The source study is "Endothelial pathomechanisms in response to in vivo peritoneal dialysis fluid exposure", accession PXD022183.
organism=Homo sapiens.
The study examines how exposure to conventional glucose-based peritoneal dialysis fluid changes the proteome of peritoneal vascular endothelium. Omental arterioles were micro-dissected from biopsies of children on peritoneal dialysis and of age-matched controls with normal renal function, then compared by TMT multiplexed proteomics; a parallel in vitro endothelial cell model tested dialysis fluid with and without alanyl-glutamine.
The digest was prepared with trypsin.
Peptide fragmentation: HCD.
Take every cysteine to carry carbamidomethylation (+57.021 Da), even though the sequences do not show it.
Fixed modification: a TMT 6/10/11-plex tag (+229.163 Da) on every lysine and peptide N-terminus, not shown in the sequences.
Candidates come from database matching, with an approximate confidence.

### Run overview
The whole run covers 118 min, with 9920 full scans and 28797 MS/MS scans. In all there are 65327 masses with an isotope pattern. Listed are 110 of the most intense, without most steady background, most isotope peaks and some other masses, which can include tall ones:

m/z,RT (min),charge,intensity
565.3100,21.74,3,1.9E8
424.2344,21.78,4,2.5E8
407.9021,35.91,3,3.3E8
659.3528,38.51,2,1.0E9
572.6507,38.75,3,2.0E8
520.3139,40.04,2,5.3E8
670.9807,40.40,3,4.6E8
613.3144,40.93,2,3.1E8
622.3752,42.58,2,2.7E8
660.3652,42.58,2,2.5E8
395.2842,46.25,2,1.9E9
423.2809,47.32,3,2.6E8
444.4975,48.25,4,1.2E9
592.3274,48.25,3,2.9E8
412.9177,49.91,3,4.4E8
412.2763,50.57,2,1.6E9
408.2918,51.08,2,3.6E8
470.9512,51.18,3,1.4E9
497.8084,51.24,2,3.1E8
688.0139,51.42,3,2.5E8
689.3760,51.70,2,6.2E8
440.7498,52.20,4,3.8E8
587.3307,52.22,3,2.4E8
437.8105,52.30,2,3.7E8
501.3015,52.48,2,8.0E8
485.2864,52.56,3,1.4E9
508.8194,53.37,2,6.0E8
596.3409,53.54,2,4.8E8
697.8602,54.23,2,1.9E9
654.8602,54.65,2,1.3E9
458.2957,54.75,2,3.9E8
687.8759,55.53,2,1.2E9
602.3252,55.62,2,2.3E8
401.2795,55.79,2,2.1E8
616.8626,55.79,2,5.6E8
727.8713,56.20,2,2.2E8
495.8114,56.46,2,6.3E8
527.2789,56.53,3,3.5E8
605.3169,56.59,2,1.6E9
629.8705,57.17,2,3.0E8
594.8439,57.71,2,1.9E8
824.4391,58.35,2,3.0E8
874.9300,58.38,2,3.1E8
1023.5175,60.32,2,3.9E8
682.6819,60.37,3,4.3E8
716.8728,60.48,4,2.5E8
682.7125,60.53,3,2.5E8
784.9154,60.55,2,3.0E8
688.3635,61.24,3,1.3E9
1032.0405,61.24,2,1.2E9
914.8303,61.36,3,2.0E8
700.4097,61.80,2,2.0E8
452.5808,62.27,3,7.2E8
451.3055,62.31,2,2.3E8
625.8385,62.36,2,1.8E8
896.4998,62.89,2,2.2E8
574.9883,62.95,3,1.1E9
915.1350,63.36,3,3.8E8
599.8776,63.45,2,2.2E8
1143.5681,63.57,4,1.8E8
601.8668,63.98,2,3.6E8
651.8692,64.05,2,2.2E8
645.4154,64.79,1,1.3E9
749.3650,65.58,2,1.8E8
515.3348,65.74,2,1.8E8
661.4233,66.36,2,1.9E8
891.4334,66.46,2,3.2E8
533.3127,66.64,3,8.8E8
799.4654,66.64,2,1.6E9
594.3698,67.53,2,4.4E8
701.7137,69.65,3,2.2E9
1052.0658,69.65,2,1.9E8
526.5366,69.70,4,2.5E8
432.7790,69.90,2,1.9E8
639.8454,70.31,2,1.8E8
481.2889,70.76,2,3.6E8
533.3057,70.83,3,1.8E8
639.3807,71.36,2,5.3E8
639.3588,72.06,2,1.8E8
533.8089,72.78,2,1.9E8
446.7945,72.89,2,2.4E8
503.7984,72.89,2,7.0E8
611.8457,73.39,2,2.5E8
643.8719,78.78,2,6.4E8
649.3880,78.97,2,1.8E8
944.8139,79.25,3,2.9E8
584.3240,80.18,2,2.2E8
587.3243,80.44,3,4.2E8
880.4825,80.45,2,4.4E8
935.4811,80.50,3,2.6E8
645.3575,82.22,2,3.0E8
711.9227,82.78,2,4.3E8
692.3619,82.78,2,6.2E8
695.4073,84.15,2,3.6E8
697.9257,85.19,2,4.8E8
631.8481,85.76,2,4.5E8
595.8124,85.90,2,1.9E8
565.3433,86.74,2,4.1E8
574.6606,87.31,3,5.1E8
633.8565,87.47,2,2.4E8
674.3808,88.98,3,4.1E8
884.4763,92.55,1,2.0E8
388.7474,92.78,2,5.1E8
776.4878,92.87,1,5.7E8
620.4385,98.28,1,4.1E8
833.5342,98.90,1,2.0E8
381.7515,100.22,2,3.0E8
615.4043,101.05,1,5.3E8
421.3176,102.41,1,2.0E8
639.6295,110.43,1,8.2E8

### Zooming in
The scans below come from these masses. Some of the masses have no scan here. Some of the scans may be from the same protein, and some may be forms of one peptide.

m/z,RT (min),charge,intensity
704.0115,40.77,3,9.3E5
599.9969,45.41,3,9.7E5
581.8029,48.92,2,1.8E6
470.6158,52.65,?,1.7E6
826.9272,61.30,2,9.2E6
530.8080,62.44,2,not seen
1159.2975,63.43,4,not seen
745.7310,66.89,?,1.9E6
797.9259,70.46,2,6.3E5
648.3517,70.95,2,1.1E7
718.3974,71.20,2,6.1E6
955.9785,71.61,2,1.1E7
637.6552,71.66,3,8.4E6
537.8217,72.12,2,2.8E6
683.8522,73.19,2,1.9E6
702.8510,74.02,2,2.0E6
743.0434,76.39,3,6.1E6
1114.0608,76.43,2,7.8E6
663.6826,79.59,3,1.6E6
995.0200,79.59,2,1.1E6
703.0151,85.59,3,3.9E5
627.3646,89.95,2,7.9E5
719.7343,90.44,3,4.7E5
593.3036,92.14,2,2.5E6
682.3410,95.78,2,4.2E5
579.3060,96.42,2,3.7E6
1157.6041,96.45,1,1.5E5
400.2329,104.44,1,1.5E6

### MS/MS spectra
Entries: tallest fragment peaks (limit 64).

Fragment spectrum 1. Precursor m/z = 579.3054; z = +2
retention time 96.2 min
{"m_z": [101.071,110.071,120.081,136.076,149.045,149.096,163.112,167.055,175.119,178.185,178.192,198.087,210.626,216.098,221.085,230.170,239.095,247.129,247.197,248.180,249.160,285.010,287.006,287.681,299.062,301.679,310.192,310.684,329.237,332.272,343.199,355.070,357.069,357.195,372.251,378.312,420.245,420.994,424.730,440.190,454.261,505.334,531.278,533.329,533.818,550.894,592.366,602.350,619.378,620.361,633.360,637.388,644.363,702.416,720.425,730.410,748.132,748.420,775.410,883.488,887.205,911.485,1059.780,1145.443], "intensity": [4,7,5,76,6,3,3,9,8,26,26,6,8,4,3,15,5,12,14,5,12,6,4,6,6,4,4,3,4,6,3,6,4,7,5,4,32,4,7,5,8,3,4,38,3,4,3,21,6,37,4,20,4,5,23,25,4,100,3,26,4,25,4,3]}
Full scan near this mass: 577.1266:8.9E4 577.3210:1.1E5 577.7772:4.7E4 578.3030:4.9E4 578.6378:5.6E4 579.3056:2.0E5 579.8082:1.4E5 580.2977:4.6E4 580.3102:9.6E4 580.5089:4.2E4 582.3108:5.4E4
Potential peptides:
  W[Trp->Kynurenin]LSQYID (90%)
Peaks accounted for:
748.420: b4
136.076: imm Y
533.329: b2
620.361: b3
420.245: b1
883.488: a5
911.485: b5
730.410: b4-H2O
720.425: a4
602.350: b3-H2O
230.170: tag ion
247.129: y2
198.087: int. SQ-H2O
101.071: imm Q
216.098: int. SQ
505.334: a2
592.366: a3

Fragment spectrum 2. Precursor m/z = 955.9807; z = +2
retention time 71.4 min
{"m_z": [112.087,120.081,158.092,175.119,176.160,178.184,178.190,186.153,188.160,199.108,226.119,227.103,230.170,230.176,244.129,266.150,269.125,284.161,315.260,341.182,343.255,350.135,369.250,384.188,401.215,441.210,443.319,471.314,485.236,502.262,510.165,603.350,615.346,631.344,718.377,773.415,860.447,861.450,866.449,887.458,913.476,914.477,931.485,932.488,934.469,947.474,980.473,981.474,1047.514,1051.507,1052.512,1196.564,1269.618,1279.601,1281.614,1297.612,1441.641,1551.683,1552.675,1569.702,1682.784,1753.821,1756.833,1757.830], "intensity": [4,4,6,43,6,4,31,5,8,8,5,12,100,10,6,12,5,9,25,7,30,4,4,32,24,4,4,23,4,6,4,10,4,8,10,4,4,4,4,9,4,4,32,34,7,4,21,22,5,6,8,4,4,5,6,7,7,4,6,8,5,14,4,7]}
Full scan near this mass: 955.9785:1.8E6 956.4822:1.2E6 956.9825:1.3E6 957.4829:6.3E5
Potential peptides:
  IQCSFDASGTLTPER (99%)
Peaks accounted for:
230.170: tag ion
175.119: y1
932.488: y9 isotope
931.485: y9
384.188: y3-NH3
343.255: b1
315.260: a1
401.215: y3
471.314: b2
981.474: b6 isotope
980.473: b6
227.103: int. PE
718.377: b4
603.350: a3
199.108: int. TP
631.344: b3
158.092: y1-NH3
502.262: y4
1552.675: y14-NH3 isotope
1051.507: b7
350.135: int. SFD
1551.683: y14-NH3
120.081: imm F
443.319: a2
861.450: y8 isotope
485.236: y4-NH3
615.346: y5
860.447: y8
773.415: y7
913.476: y9-H2O
112.087: imm R-NH3
510.165: int. CSFD

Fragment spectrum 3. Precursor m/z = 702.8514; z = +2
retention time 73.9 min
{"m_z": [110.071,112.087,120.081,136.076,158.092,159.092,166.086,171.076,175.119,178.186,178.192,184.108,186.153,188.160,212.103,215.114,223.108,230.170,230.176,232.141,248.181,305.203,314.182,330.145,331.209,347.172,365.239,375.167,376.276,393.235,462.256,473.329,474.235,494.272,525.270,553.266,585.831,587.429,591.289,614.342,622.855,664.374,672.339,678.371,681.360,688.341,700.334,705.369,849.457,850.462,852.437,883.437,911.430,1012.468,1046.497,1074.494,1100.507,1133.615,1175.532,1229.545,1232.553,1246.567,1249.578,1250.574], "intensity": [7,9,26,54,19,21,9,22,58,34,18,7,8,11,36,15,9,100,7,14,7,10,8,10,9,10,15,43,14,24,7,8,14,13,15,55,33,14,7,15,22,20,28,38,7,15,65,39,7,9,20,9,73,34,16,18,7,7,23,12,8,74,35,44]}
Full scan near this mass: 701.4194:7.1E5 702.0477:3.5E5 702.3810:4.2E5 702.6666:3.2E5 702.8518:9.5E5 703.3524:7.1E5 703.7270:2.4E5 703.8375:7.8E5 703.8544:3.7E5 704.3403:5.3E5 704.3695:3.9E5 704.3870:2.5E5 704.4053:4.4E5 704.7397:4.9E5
Potential peptides:
  YCFPNYVGR (99%)
Peaks accounted for:
230.170: tag ion
911.430: b5
700.334: b3
175.119: y1
553.266: b2
136.076: imm Y
375.167: int. PNY
705.369: y6
212.103: int. PN
1012.468: y8
672.339: a3
120.081: imm F
393.235: b1
852.437: y7
158.092: y1-NH3
1074.494: b6
1046.497: a6
525.270: a2
688.341: y6-NH3
215.114: y2-NH3
365.239: a1
474.235: int. PNYV
232.141: y2
494.272: y4
331.209: y3
883.437: a5
112.087: imm R-NH3
314.182: y3-NH3
591.289: y5-NH3
184.108: int. PN-CO

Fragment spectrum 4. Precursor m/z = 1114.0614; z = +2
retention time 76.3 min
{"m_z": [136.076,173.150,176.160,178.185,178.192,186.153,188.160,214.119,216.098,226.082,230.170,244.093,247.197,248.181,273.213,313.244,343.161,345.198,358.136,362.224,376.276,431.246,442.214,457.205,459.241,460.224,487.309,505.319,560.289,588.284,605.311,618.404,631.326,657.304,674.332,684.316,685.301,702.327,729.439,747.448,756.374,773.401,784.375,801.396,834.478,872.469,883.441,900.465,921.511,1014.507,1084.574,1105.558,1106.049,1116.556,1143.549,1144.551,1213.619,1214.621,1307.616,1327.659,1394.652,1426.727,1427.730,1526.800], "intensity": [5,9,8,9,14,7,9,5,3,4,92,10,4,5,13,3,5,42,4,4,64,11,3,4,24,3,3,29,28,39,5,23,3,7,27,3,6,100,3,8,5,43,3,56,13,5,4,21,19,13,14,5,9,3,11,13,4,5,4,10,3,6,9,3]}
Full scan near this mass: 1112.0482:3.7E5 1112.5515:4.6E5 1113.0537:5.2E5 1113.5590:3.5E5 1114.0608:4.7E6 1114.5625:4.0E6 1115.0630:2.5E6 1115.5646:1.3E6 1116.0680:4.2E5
Potential peptides:
  DNENVVNEYSSELEK (99%)
Peaks accounted for:
702.327: b4
230.170: tag ion
376.276: y1
801.396: b5
773.401: a5
345.198: b1
588.284: b3
505.319: y2
560.289: a3
674.332: a4
459.241: b2
618.404: y3
900.465: b6
921.511: y6
1084.574: y7
1014.507: b7
834.478: y5
1144.551: b8 isotope
1143.549: b8
431.246: a2
1327.659: y9
244.093: int. NE
1427.730: y10 isotope
747.448: y4
685.301: b4-NH3
1426.727: y10
1105.558: parent-NH3(2+)
214.119: int. NV
343.161: int. ENV
872.469: a6
136.076: imm Y
1214.621: y8 isotope
1213.619: y8
226.082: int. NE-H2O
358.136: int. NEN
883.441: b6-NH3
457.205: int. NENV
684.316: b4-H2O
729.439: y4-H2O
442.214: b2-NH3
216.098: int. NE-CO
784.375: b5-NH3
487.309: y2-H2O

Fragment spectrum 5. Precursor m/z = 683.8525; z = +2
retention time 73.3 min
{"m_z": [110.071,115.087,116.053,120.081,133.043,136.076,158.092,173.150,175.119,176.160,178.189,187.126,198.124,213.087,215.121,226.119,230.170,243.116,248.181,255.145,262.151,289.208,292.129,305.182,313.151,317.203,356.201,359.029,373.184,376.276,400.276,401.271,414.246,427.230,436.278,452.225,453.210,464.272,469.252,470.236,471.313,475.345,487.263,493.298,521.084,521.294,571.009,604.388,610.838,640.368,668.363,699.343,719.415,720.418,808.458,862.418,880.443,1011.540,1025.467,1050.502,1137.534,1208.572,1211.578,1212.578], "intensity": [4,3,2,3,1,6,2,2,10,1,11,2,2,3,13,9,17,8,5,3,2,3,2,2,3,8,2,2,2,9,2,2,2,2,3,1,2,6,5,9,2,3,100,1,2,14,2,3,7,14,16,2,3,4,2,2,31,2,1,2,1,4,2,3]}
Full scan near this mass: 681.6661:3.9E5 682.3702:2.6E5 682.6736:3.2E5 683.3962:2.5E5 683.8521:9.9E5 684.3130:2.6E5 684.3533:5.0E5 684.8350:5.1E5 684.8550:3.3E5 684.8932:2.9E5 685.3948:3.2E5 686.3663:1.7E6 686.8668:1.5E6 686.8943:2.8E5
Potential peptides:
  SFGFPDPQSR (99%)
Peaks accounted for:
487.263: y4
880.443: b6
230.170: tag ion
668.363: b4
521.294: b3
640.368: a4
175.119: y1
470.236: y4-NH3
226.119: int. PQ
317.203: b1
464.272: b2
469.252: y4-H2O
289.208: a1
436.278: a2
120.081: imm F
313.151: int. PQS
213.087: int. PD
262.151: y2
158.092: y1-NH3
1050.502: y9
699.343: y6
198.124: int. PQ-CO
373.184: y3-NH3
493.298: a3
452.225: y8(2+)

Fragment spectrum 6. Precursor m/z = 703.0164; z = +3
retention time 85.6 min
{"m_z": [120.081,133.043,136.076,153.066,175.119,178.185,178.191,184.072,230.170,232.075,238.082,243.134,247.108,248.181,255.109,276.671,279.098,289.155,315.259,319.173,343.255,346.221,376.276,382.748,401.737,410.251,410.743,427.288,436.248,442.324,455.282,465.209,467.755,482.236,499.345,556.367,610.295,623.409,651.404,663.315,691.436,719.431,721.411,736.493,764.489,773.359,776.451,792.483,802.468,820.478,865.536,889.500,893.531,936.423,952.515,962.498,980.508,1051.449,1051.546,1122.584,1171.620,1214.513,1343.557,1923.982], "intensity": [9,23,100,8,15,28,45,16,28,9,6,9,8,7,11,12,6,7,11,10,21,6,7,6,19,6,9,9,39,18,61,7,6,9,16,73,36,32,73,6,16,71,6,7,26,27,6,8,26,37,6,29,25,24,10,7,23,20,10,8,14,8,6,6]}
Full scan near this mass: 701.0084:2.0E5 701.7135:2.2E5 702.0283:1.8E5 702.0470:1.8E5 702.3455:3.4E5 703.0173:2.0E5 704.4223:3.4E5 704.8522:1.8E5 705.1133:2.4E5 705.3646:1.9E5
Potential peptides:
  GPAPVLEYDYYGAYGSR (99%)
Peaks accounted for:
136.076: imm Y
651.404: b5
455.282: b3
610.295: y6
623.409: a5
230.170: tag ion
773.359: y7
764.489: b6
893.531: b7
936.423: y8
1051.449: y9
175.119: y1
1171.620: b9
319.173: y3
427.288: a3
482.236: y4
1214.513: y10
736.493: a6
465.209: y4-NH3
1343.557: y11
865.536: a7

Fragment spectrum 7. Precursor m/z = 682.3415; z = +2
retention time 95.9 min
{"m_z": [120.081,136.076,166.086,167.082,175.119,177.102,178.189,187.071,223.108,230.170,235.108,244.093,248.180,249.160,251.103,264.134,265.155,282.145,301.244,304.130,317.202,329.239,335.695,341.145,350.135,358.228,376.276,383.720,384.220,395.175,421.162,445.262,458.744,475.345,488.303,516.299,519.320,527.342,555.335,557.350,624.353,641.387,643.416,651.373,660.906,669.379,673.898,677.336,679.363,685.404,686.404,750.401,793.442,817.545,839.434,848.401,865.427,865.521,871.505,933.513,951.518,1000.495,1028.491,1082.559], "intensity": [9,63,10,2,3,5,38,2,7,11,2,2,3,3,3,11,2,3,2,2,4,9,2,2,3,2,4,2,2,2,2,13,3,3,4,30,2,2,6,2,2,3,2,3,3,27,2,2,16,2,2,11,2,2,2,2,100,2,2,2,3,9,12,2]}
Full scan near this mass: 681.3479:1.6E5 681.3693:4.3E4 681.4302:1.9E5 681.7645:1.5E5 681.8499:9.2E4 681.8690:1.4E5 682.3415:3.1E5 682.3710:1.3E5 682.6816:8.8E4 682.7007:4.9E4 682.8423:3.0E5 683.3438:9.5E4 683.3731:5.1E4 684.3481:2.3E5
Potential peptides:
  SQAYADYIGF (99%)
Peaks accounted for:
865.427: b6
136.076: imm Y
516.299: b3
679.363: b4
445.262: b2
1028.491: b7
230.170: tag ion
750.401: b5
166.086: y1
120.081: imm F
1000.495: a7
223.108: y2
317.202: b1
488.303: a3
350.135: int. YAD
651.373: a4
848.401: b6-NH3
235.108: int. AY
187.071: int. AD

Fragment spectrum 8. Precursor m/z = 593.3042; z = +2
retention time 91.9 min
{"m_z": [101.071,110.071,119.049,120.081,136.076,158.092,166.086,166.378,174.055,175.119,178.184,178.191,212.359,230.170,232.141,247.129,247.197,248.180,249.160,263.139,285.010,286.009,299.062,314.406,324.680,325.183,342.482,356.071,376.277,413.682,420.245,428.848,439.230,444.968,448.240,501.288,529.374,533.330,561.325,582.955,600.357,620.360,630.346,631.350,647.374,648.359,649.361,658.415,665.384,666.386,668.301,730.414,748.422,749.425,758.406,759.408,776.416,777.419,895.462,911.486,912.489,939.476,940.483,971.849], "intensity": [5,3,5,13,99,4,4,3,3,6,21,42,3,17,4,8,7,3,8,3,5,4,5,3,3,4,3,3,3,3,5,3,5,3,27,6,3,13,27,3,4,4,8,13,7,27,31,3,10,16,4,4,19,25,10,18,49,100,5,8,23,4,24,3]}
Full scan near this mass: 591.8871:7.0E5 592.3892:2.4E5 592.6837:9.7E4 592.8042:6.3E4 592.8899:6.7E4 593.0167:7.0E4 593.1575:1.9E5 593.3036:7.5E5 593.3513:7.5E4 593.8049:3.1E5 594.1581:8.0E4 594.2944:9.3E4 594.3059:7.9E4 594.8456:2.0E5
Relative to scan 1, the neutral mass is about 28.00 Da heavier. Shared peaks include scan 1's y2. Shifted by that mass: scan 1's b1 to 448.240, b2 to 561.325, b3 to 648.359, b4 to 776.416, b5 to 939.476.
Potential peptides:
  W[Dioxidation]LSQYID (90%)
Peaks accounted for:
136.076: imm Y
776.416: b4
561.325: b2
648.359: b3
448.240: b1
748.422: a4
230.170: tag ion
533.330: a2
758.406: b4-H2O
247.129: y2
630.346: b3-H2O
911.486: a5
101.071: imm Q
420.245: a1
620.360: a3
939.476: b5

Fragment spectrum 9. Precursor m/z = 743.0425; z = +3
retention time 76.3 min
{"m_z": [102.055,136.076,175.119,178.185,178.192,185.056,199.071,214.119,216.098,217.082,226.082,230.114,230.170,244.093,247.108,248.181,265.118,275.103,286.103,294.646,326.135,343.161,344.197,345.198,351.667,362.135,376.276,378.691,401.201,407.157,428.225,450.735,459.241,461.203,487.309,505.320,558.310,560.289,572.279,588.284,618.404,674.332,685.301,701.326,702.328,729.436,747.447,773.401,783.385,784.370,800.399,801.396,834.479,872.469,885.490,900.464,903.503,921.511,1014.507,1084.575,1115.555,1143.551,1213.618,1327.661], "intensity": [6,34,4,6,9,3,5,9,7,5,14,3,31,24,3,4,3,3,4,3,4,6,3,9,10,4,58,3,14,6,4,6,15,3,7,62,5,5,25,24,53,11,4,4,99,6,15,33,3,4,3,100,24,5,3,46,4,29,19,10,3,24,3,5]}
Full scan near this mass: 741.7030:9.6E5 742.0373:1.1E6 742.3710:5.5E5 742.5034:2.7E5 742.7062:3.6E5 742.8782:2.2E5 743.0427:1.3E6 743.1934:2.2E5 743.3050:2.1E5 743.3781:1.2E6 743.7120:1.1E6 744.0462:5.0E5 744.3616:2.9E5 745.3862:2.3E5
The same neutral mass as scan 4, at another charge and at about the same time. Recurring here: that scan's y2, y3, y4, y5, y6, y7, y8 and y9.
Potential peptides:
  DNENVVNEYSSELEK (99%)
Peaks accounted for:
801.396: b5
702.328: b4
505.320: y2
376.276: y1
618.404: y3
900.464: b6
136.076: imm Y
773.401: a5
230.170: tag ion
921.511: y6
834.479: y5
1143.551: b8
244.093: int. NE
588.284: b3
1014.507: b7
747.447: y4
459.241: b2
226.082: int. NE-H2O
674.332: a4
1084.575: y7
214.119: int. NV
345.198: b1
216.098: int. NE-CO
487.309: y2-H2O
729.436: y4-H2O
343.161: int. ENV
102.055: imm E
407.157: int. NEY
217.082: int. SE
872.469: a6
1327.661: y9
199.071: int. SE-H2O
560.289: a3
784.370: b5-NH3
685.301: b4-NH3
903.503: y6-H2O
1213.618: y8
1115.555: a8
783.385: b5-H2O

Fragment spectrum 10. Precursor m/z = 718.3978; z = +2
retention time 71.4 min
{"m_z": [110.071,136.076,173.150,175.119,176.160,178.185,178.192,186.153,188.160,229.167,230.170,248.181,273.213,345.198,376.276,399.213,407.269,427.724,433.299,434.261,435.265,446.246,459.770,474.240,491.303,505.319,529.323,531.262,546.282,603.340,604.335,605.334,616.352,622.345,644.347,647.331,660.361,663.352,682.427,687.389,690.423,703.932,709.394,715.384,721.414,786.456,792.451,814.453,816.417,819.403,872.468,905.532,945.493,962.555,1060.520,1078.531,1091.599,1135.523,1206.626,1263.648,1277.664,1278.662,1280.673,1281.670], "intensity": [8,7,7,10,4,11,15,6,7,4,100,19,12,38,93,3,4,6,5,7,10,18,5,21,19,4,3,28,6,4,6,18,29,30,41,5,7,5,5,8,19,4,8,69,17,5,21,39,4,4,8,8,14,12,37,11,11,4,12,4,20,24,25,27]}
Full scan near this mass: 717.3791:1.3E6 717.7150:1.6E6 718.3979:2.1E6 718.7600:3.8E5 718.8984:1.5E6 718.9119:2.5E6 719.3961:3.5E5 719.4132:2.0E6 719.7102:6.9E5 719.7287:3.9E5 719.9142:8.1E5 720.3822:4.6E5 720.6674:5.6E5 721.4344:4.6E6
Potential peptides:
  DEGLAVMDK (99%)
Peaks accounted for:
230.170: tag ion
376.276: y1
715.384: b5
644.347: b4
814.453: b6
345.198: b1
1060.520: b8
622.345: y3
616.352: a4
531.262: b3
792.451: y5
474.240: b2
491.303: y2
446.246: a2
721.414: y4
945.493: b7
962.555: y7
1091.599: y8
905.532: y6
687.389: a5
709.394: parent-H2O(2+)
604.335: y3-H2O
786.456: a6

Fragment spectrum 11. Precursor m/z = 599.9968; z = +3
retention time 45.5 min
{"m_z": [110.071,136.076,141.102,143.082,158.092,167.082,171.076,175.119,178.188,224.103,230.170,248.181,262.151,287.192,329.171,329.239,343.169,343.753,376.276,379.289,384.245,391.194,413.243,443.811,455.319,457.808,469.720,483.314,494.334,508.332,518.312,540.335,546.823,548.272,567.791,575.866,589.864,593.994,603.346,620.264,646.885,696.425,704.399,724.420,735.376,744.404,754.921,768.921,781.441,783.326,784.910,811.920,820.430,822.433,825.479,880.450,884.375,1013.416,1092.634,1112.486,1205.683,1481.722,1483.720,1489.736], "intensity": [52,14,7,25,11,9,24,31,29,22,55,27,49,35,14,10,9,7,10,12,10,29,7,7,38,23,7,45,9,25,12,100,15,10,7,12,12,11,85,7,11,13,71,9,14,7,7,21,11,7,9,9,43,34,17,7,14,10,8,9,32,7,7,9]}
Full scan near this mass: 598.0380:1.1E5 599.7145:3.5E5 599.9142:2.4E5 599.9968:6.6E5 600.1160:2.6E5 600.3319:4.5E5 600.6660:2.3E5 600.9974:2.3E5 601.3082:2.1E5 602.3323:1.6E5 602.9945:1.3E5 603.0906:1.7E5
Potential peptides:
  VKVETYNDESR (99%)
Peaks accounted for:
704.399: b8(2+)
230.170: tag ion
262.151: y2
175.119: y1
391.194: y3
508.332: b5(2+)
457.808: b4(2+)
768.921: b9(2+)
136.076: imm Y
735.376: y10(2+)
884.375: y7
589.864: b6(2+)
646.885: b7(2+)
158.092: y1-NH3
593.994: parent-H2O(3+)
1013.416: y8
329.239: b1
1112.486: y9
783.326: y6
343.753: b2(2+)
620.264: y5

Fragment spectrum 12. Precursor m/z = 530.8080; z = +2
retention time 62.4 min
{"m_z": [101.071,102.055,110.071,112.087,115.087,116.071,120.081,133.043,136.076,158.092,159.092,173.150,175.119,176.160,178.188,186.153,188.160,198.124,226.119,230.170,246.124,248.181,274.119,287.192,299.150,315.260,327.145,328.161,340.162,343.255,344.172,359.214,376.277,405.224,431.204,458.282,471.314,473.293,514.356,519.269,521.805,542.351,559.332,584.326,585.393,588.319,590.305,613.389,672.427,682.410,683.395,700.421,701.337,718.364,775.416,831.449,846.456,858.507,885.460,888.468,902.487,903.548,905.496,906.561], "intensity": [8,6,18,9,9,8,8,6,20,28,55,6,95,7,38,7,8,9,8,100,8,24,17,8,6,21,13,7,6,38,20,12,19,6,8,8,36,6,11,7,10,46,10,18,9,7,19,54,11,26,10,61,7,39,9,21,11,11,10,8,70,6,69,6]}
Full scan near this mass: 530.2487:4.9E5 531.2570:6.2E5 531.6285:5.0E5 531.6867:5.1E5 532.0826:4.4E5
Potential peptides:
  LQAASWR (99%)
Peaks accounted for:
230.170: tag ion
175.119: y1
700.421: b5
159.092: imm W
613.389: b4
542.351: b3
718.364: y6
343.255: b1
471.314: b2
158.092: y1-NH3
682.410: b5-H2O
315.260: a1
344.172: y2-NH3
590.305: y5
274.119: int. SW
514.356: a3
672.427: a5
683.395: b5-NH3
521.805: parent-H2O(2+)
585.393: a4
112.087: imm R-NH3
431.204: y3-NH3
246.124: int. SW-CO
101.071: imm Q
701.337: y6-NH3
519.269: y4

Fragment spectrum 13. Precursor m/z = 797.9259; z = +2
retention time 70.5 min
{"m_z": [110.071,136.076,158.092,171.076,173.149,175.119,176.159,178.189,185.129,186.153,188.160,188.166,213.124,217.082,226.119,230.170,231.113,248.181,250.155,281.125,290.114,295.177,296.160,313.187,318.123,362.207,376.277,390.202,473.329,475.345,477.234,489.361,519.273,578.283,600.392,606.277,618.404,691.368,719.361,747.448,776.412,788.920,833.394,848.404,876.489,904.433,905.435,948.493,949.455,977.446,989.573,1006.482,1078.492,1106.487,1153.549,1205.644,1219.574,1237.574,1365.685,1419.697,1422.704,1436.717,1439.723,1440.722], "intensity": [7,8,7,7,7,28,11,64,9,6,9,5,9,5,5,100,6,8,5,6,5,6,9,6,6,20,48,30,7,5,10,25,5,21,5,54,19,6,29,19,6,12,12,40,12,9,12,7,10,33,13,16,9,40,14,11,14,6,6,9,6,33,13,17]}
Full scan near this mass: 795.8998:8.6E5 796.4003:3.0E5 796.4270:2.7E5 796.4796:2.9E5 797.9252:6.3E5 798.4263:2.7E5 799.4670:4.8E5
Potential peptides:
  CSELEEELK (99%)
Peaks accounted for:
230.170: tag ion
606.277: b3
376.277: y1
1106.487: b7
848.404: b5
977.446: b6
390.202: b1
719.361: b4
489.361: y2
578.283: a3
362.207: a1
747.448: y4
618.404: y3
1219.574: b8
989.573: y6
876.489: y5
788.920: parent-H2O(2+)
1205.644: y8
477.234: b2
949.455: a6
1078.492: a7
691.368: a4
217.082: int. SE
600.392: y3-H2O

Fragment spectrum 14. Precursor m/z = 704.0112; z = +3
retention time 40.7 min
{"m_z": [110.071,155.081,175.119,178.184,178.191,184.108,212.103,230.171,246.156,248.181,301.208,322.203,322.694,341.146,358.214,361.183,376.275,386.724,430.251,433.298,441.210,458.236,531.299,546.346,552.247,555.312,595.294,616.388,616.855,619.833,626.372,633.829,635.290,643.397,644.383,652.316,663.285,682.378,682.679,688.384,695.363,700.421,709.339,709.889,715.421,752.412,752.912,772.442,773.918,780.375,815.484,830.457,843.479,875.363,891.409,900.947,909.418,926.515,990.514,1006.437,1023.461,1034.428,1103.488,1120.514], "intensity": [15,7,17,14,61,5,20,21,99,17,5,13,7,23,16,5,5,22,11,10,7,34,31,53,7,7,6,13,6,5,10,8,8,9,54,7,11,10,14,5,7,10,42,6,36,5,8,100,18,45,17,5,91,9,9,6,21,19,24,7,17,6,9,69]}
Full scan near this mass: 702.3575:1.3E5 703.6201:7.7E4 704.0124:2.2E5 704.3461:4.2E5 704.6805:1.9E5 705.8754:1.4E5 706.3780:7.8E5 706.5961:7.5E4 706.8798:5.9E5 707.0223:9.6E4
Potential peptides:
  AETLAGAM[Oxidation]PNEAGGHPDAR (99%)
Peaks accounted for:
772.442: b6
246.156: y2
843.479: b7
1120.514: y11
644.383: b4
780.375: y8
709.339: y7
715.421: b5
458.236: y4
531.299: b3
990.514: b8
341.146: int. PNE
909.418: y9
230.171: tag ion
212.103: int. PN
926.515: b8-CH4SO
815.484: a7
1023.461: y10
175.119: y1
110.071: imm H
682.679: parent-CH4SO(3+)
616.388: a4
430.251: b2
626.372: b4-H2O
891.409: y9-H2O
1103.488: y11-NH3
635.290: y6-NH3
1006.437: y10-NH3
652.316: y6
552.247: y11-NH3(2+)
441.210: y4-NH3
595.294: y5
301.208: b1
184.108: int. PN-CO
361.183: y3

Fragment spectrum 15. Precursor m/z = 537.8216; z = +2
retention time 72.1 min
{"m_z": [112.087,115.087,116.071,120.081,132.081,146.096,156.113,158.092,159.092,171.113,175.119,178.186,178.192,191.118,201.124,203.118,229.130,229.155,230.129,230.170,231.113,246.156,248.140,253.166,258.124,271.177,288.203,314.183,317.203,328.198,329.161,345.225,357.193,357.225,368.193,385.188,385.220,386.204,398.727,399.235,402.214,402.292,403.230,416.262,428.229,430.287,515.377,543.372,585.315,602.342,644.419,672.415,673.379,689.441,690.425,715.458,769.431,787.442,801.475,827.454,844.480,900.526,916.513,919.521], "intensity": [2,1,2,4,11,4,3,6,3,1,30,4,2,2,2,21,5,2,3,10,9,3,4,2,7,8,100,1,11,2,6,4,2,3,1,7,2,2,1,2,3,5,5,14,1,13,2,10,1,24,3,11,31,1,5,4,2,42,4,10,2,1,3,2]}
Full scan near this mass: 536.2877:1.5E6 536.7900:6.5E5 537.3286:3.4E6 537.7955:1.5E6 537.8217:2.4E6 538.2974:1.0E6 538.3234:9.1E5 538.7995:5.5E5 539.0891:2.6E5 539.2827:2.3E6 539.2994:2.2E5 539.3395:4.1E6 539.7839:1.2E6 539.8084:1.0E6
Potential peptides:
  SILEN[Deamidated]LR (80%)
  SLLEDIR (15%)
More than one sequence is compatible with the scan.
Peaks accounted for, taking the likeliest candidate:
288.203: y2
787.442: b5
175.119: y1
430.287: b2
672.415: b4
317.203: b1
543.372: b3
230.170: tag ion
271.177: y2-NH3
258.124: y4-NH3(2+)
158.092: y1-NH3
403.230: y3
402.292: a2
644.419: a4
386.204: y3-NH3
385.220: y3-H2O
515.377: a3
769.431: b5-H2O
112.087: imm R-NH3
900.526: b6

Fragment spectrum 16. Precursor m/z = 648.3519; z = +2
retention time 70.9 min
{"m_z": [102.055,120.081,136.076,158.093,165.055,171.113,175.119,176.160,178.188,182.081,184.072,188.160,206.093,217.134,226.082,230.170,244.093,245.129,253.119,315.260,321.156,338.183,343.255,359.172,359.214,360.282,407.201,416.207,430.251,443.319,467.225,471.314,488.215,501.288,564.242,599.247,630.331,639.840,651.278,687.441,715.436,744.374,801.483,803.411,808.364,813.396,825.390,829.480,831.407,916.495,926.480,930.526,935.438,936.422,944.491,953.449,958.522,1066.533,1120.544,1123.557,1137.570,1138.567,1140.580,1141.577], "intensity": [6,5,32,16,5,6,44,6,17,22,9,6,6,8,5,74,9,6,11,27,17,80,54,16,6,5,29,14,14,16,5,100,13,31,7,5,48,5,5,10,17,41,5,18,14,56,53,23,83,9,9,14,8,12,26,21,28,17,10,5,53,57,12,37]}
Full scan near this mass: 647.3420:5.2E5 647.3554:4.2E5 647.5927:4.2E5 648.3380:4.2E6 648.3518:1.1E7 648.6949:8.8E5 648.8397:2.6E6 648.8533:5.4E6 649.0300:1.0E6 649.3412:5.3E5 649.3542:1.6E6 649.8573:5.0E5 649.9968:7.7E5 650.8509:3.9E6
Potential peptides:
  LQPFNEYR (99%)
Peaks accounted for:
471.314: b2
338.183: y2
230.170: tag ion
343.255: b1
825.390: y6
175.119: y1
136.076: imm Y
958.522: b6
315.260: a1
829.480: b5
953.449: y7
321.156: y2-NH3
715.436: b4
359.172: int. PFN
443.319: a2
158.093: y1-NH3
930.526: a6
808.364: y6-NH3
488.215: int. PFNE
936.422: y7-NH3
687.441: a4
244.093: int. NE
217.134: int. PF-CO
935.438: y7-H2O
564.242: y4-NH3
245.129: int. PF
102.055: imm E
639.840: parent-NH3(2+)
801.483: a5
651.278: int. PFNEY
226.082: int. NE-H2O
467.225: y3
120.081: imm F

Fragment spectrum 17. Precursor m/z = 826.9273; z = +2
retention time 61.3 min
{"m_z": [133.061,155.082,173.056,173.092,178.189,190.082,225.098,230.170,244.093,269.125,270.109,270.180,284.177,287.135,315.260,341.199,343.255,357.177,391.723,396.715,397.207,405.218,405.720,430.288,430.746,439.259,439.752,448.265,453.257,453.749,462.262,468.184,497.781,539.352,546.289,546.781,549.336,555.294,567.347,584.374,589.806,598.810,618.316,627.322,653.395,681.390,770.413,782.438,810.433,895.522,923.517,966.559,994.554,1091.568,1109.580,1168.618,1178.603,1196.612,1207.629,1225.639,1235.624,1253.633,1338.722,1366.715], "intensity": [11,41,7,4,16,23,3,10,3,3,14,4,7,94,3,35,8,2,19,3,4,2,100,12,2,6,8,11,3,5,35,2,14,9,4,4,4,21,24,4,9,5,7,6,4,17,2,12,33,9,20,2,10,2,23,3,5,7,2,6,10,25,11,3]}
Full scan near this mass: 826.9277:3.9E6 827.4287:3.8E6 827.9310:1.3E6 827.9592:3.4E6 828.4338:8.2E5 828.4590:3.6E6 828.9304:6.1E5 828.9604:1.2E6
Potential peptides:
  LSHNELADSGIPGN (99%)
Peaks accounted for:
287.135: y3
155.082: int. PG
810.433: b5
1253.633: b10
567.347: b3
190.082: y2
1109.580: b8
555.294: b8(2+)
923.517: b6
681.390: b4
497.781: b7(2+)
270.109: y3-NH3
782.438: a5
430.288: b2
133.061: y1
1338.722: a11
230.170: tag ion
1235.624: b10-H2O
994.554: b7
589.806: b9-H2O(2+)
895.522: a6
539.352: a3
343.255: b1
173.056: y2-NH3
618.316: b10-H2O(2+)
1196.612: b9
627.322: b10(2+)
1225.639: a10
598.810: b9(2+)
1178.603: b9-H2O
546.781: b8-NH3(2+)
546.289: b8-H2O(2+)
653.395: a4
549.336: b3-H2O
315.260: a1
244.093: int. NE
1366.715: b11
225.098: int. SH
1168.618: a9
269.125: y3-H2O
468.184: int. SHNE
357.177: int. NEL
966.559: a7
1091.568: b8-H2O

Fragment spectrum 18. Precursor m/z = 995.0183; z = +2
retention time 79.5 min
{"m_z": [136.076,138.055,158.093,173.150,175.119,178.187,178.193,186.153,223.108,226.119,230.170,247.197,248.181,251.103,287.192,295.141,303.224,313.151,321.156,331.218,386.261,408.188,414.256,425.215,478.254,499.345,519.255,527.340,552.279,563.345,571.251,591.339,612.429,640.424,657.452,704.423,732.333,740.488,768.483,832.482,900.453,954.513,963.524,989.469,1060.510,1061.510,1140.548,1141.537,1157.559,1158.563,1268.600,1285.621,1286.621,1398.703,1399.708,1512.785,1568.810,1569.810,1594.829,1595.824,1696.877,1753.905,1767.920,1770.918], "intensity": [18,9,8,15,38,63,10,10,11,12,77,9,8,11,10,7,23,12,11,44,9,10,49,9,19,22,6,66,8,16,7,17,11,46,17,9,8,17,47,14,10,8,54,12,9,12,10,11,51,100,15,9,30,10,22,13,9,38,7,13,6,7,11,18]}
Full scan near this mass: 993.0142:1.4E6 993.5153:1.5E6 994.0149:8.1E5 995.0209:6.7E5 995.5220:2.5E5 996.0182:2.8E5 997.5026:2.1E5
Potential peptides:
  TM[Oxidation]LLQPAGSLGSYSYR (99%)
Peaks accounted for:
230.170: tag ion
527.340: b3-CH4SO
1157.559: y11
414.256: b2-CH4SO
768.483: b5-CH4SO
640.424: b4-CH4SO
331.218: b1
175.119: y1
303.224: a1
478.254: b2
136.076: imm Y
591.339: b3
563.345: a3
1268.600: y12-NH3
832.482: b5
989.469: y9
313.151: int. PAGS
226.119: int. PAG
321.156: y2-NH3
1398.703: y13
408.188: y3-NH3
1285.621: y12
704.423: b4
1060.510: y10
425.215: y3
158.093: y1-NH3
732.333: y6
571.251: y4-NH3
1594.829: y15-CH4SO

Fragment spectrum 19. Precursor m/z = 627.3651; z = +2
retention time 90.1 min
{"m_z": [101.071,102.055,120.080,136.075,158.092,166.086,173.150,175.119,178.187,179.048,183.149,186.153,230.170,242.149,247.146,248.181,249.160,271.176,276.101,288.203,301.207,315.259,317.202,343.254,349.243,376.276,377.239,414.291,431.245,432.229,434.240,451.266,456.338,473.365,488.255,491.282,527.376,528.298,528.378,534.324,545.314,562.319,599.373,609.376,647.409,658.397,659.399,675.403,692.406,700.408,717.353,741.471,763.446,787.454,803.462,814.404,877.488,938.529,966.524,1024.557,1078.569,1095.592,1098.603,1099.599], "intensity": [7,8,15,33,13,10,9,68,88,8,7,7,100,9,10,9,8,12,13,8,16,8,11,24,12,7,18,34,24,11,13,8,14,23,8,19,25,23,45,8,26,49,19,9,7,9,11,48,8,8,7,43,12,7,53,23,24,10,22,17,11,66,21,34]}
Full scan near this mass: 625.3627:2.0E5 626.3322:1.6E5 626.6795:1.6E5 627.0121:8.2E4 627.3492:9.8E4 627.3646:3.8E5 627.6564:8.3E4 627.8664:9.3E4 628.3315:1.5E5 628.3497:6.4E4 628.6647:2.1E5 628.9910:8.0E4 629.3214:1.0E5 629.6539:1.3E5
Potential peptides:
  FNALQYLR (99%)
Peaks accounted for:
230.170: tag ion
175.119: y1
803.462: b5
562.319: b3
675.403: b4
136.075: imm Y
877.488: y7
966.524: b6
491.282: b2
377.239: b1
120.080: imm F
434.240: y3-NH3
158.092: y1-NH3
271.176: y2-NH3
763.446: y6
349.243: a1
938.529: a6
534.324: a3
451.266: y3
288.203: y2
692.406: y5
647.409: a4
101.071: imm Q

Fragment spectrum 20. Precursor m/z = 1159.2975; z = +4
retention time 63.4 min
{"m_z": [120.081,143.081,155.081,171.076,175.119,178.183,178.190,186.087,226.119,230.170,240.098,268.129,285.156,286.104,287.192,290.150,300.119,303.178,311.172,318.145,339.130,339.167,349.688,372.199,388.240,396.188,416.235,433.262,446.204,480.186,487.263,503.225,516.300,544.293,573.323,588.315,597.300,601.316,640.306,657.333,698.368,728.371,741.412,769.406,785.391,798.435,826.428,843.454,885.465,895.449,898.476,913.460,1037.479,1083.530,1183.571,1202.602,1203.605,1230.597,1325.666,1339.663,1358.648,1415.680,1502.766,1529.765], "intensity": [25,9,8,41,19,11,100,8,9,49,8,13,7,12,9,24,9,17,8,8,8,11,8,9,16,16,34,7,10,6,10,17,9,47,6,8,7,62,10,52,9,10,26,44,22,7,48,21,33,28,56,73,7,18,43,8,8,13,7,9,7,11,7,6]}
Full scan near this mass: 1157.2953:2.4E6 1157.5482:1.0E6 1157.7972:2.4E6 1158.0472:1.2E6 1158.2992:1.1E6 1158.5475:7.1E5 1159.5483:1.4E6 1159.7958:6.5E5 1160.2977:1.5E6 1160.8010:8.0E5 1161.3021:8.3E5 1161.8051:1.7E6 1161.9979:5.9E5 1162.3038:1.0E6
Potential peptides: no reliable match

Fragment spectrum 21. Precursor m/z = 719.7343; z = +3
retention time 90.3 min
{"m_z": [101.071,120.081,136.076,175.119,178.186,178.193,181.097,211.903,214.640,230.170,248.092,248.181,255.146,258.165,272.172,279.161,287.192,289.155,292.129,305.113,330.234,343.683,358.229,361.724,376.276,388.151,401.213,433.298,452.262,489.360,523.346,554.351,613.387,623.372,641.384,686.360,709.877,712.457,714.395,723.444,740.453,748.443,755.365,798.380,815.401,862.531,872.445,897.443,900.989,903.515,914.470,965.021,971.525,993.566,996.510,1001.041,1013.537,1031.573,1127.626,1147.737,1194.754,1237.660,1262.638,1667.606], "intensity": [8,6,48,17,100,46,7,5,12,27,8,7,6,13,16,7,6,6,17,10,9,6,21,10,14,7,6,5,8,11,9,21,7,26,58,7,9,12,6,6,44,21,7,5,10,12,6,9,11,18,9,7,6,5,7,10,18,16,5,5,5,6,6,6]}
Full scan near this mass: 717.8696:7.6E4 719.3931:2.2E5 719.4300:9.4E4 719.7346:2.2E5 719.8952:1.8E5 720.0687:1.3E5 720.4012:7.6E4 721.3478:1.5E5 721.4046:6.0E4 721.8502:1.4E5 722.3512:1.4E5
Potential peptides:
  GAPVSVYQIVVEEERPR (99%)
Peaks accounted for:
641.384: b5
136.076: imm Y
740.453: b6
230.170: tag ion
623.372: b5-H2O
358.229: b2
554.351: b4
1013.537: y8
903.515: b7
292.129: int. YQ
175.119: y1
272.172: y2
1031.573: b8
712.457: a6
214.640: y3(2+)
815.401: y6
330.234: a2
897.443: y7-NH3
914.470: y7
101.071: imm Q
996.510: y8-NH3
613.387: a5
279.161: y4(2+)
686.360: y5
287.192: b1
1237.660: y10-NH3
255.146: y2-NH3
343.683: y5(2+)
798.380: y6-NH3
1127.626: b9-NH3

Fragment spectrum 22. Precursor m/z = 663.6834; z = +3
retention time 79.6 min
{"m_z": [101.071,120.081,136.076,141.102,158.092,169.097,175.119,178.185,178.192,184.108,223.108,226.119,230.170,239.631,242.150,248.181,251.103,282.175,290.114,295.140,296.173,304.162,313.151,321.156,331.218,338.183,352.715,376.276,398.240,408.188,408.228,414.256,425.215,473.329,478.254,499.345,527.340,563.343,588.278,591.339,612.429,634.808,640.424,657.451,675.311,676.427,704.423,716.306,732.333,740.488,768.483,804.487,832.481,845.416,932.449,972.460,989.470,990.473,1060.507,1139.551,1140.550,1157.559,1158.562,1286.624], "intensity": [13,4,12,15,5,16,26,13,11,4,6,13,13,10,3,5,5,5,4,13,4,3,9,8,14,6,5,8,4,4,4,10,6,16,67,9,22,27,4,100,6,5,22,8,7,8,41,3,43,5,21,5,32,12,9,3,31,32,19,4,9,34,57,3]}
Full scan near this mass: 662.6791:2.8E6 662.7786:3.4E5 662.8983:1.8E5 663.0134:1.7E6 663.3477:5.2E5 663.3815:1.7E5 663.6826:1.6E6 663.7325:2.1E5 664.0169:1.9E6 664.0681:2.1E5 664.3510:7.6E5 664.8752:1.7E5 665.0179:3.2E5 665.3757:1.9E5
Same neutral mass as scan 18, in a different charge state and at about the same time. Shared peaks include scan 18's b4, b5, y1, y3, y6, y9, y10 and y11.
Potential peptides:
  TM[Oxidation]LLQPAGSLGSYSYR (99%)
Peaks accounted for:
591.339: b3
478.254: b2
732.333: y6
704.423: b4
1157.559: y11
832.481: b5
990.473: y9 isotope
989.470: y9
563.343: a3
175.119: y1
527.340: b3-CH4SO
640.424: b4-CH4SO
768.483: b5-CH4SO
1060.507: y10
169.097: int. PA
141.102: int. PA-CO
331.218: b1
230.170: tag ion
226.119: int. QP
101.071: imm Q
845.416: y7
136.076: imm Y
414.256: b2-CH4SO
313.151: int. PAGS
932.449: y8
676.427: a4
321.156: y2-NH3
675.311: y5
425.215: y3
223.108: int. SY-CO
338.183: y2
158.092: y1-NH3
251.103: int. SY
804.487: a5
1139.551: y11-H2O
408.188: y3-NH3
588.278: y4
242.150: int. LQ

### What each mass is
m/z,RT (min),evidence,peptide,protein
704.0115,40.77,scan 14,AETLAGAM[Oxidation]PNEAGGHPDAR,FHOD1
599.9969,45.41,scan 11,VKVETYNDESR,RPA1
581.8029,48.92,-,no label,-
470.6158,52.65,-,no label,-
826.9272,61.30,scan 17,LSHNELADSGIPGN,LUM
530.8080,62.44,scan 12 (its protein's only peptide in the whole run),LQAASWR,STBD1 (rests on one peptide)
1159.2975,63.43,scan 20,no label,-
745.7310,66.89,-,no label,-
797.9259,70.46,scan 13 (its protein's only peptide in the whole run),CSELEEELK,TPM3 (rests on one peptide)
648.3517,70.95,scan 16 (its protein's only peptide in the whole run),LQPFNEYR,PTGS1 (rests on one peptide)
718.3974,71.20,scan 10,DEGLAVMDK,ASPH
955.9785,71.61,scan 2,IQCSFDASGTLTPER,OLFML3
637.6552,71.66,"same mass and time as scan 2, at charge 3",IQCSFDASGTLTPER,OLFML3
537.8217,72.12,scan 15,SILEN[Deamidated]LR (uncertain),"FGB, if the peptide is right"
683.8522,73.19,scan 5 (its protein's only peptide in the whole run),SFGFPDPQSR,HAPLN3 (rests on one peptide)
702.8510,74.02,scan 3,YCFPNYVGR,ACTR1B (or a close relative)
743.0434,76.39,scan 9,DNENVVNEYSSELEK,FGB
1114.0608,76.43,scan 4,DNENVVNEYSSELEK,FGB
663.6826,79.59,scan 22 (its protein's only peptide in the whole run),TM[Oxidation]LLQPAGSLGSYSYR,PTGDS (rests on one peptide)
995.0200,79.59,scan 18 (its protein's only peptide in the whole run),TM[Oxidation]LLQPAGSLGSYSYR,PTGDS (rests on one peptide)
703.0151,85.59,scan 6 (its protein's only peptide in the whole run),GPAPVLEYDYYGAYGSR,SARDH (rests on one peptide)
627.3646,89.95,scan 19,FNALQYLR,LUM
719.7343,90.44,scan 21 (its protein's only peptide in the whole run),GAPVSVYQIVVEEERPR,PTPRM (rests on one peptide)
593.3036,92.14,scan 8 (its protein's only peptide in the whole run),W[Dioxidation]LSQYID,SAR1A (rests on one peptide)
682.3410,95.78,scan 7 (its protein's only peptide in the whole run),SQAYADYIGF,PTPA (rests on one peptide)
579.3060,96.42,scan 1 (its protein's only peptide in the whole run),W[Trp->Kynurenin]LSQYID,SAR1A (rests on one peptide)
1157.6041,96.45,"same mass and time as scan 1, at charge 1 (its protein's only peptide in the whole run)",W[Trp->Kynurenin]LSQYID,SAR1A (rests on one peptide)
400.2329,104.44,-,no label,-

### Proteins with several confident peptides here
- Scans 17 and 19: 2 peptides of Lumican (LUM, P51884). These scans cover residues 228-249 of its 338 residues.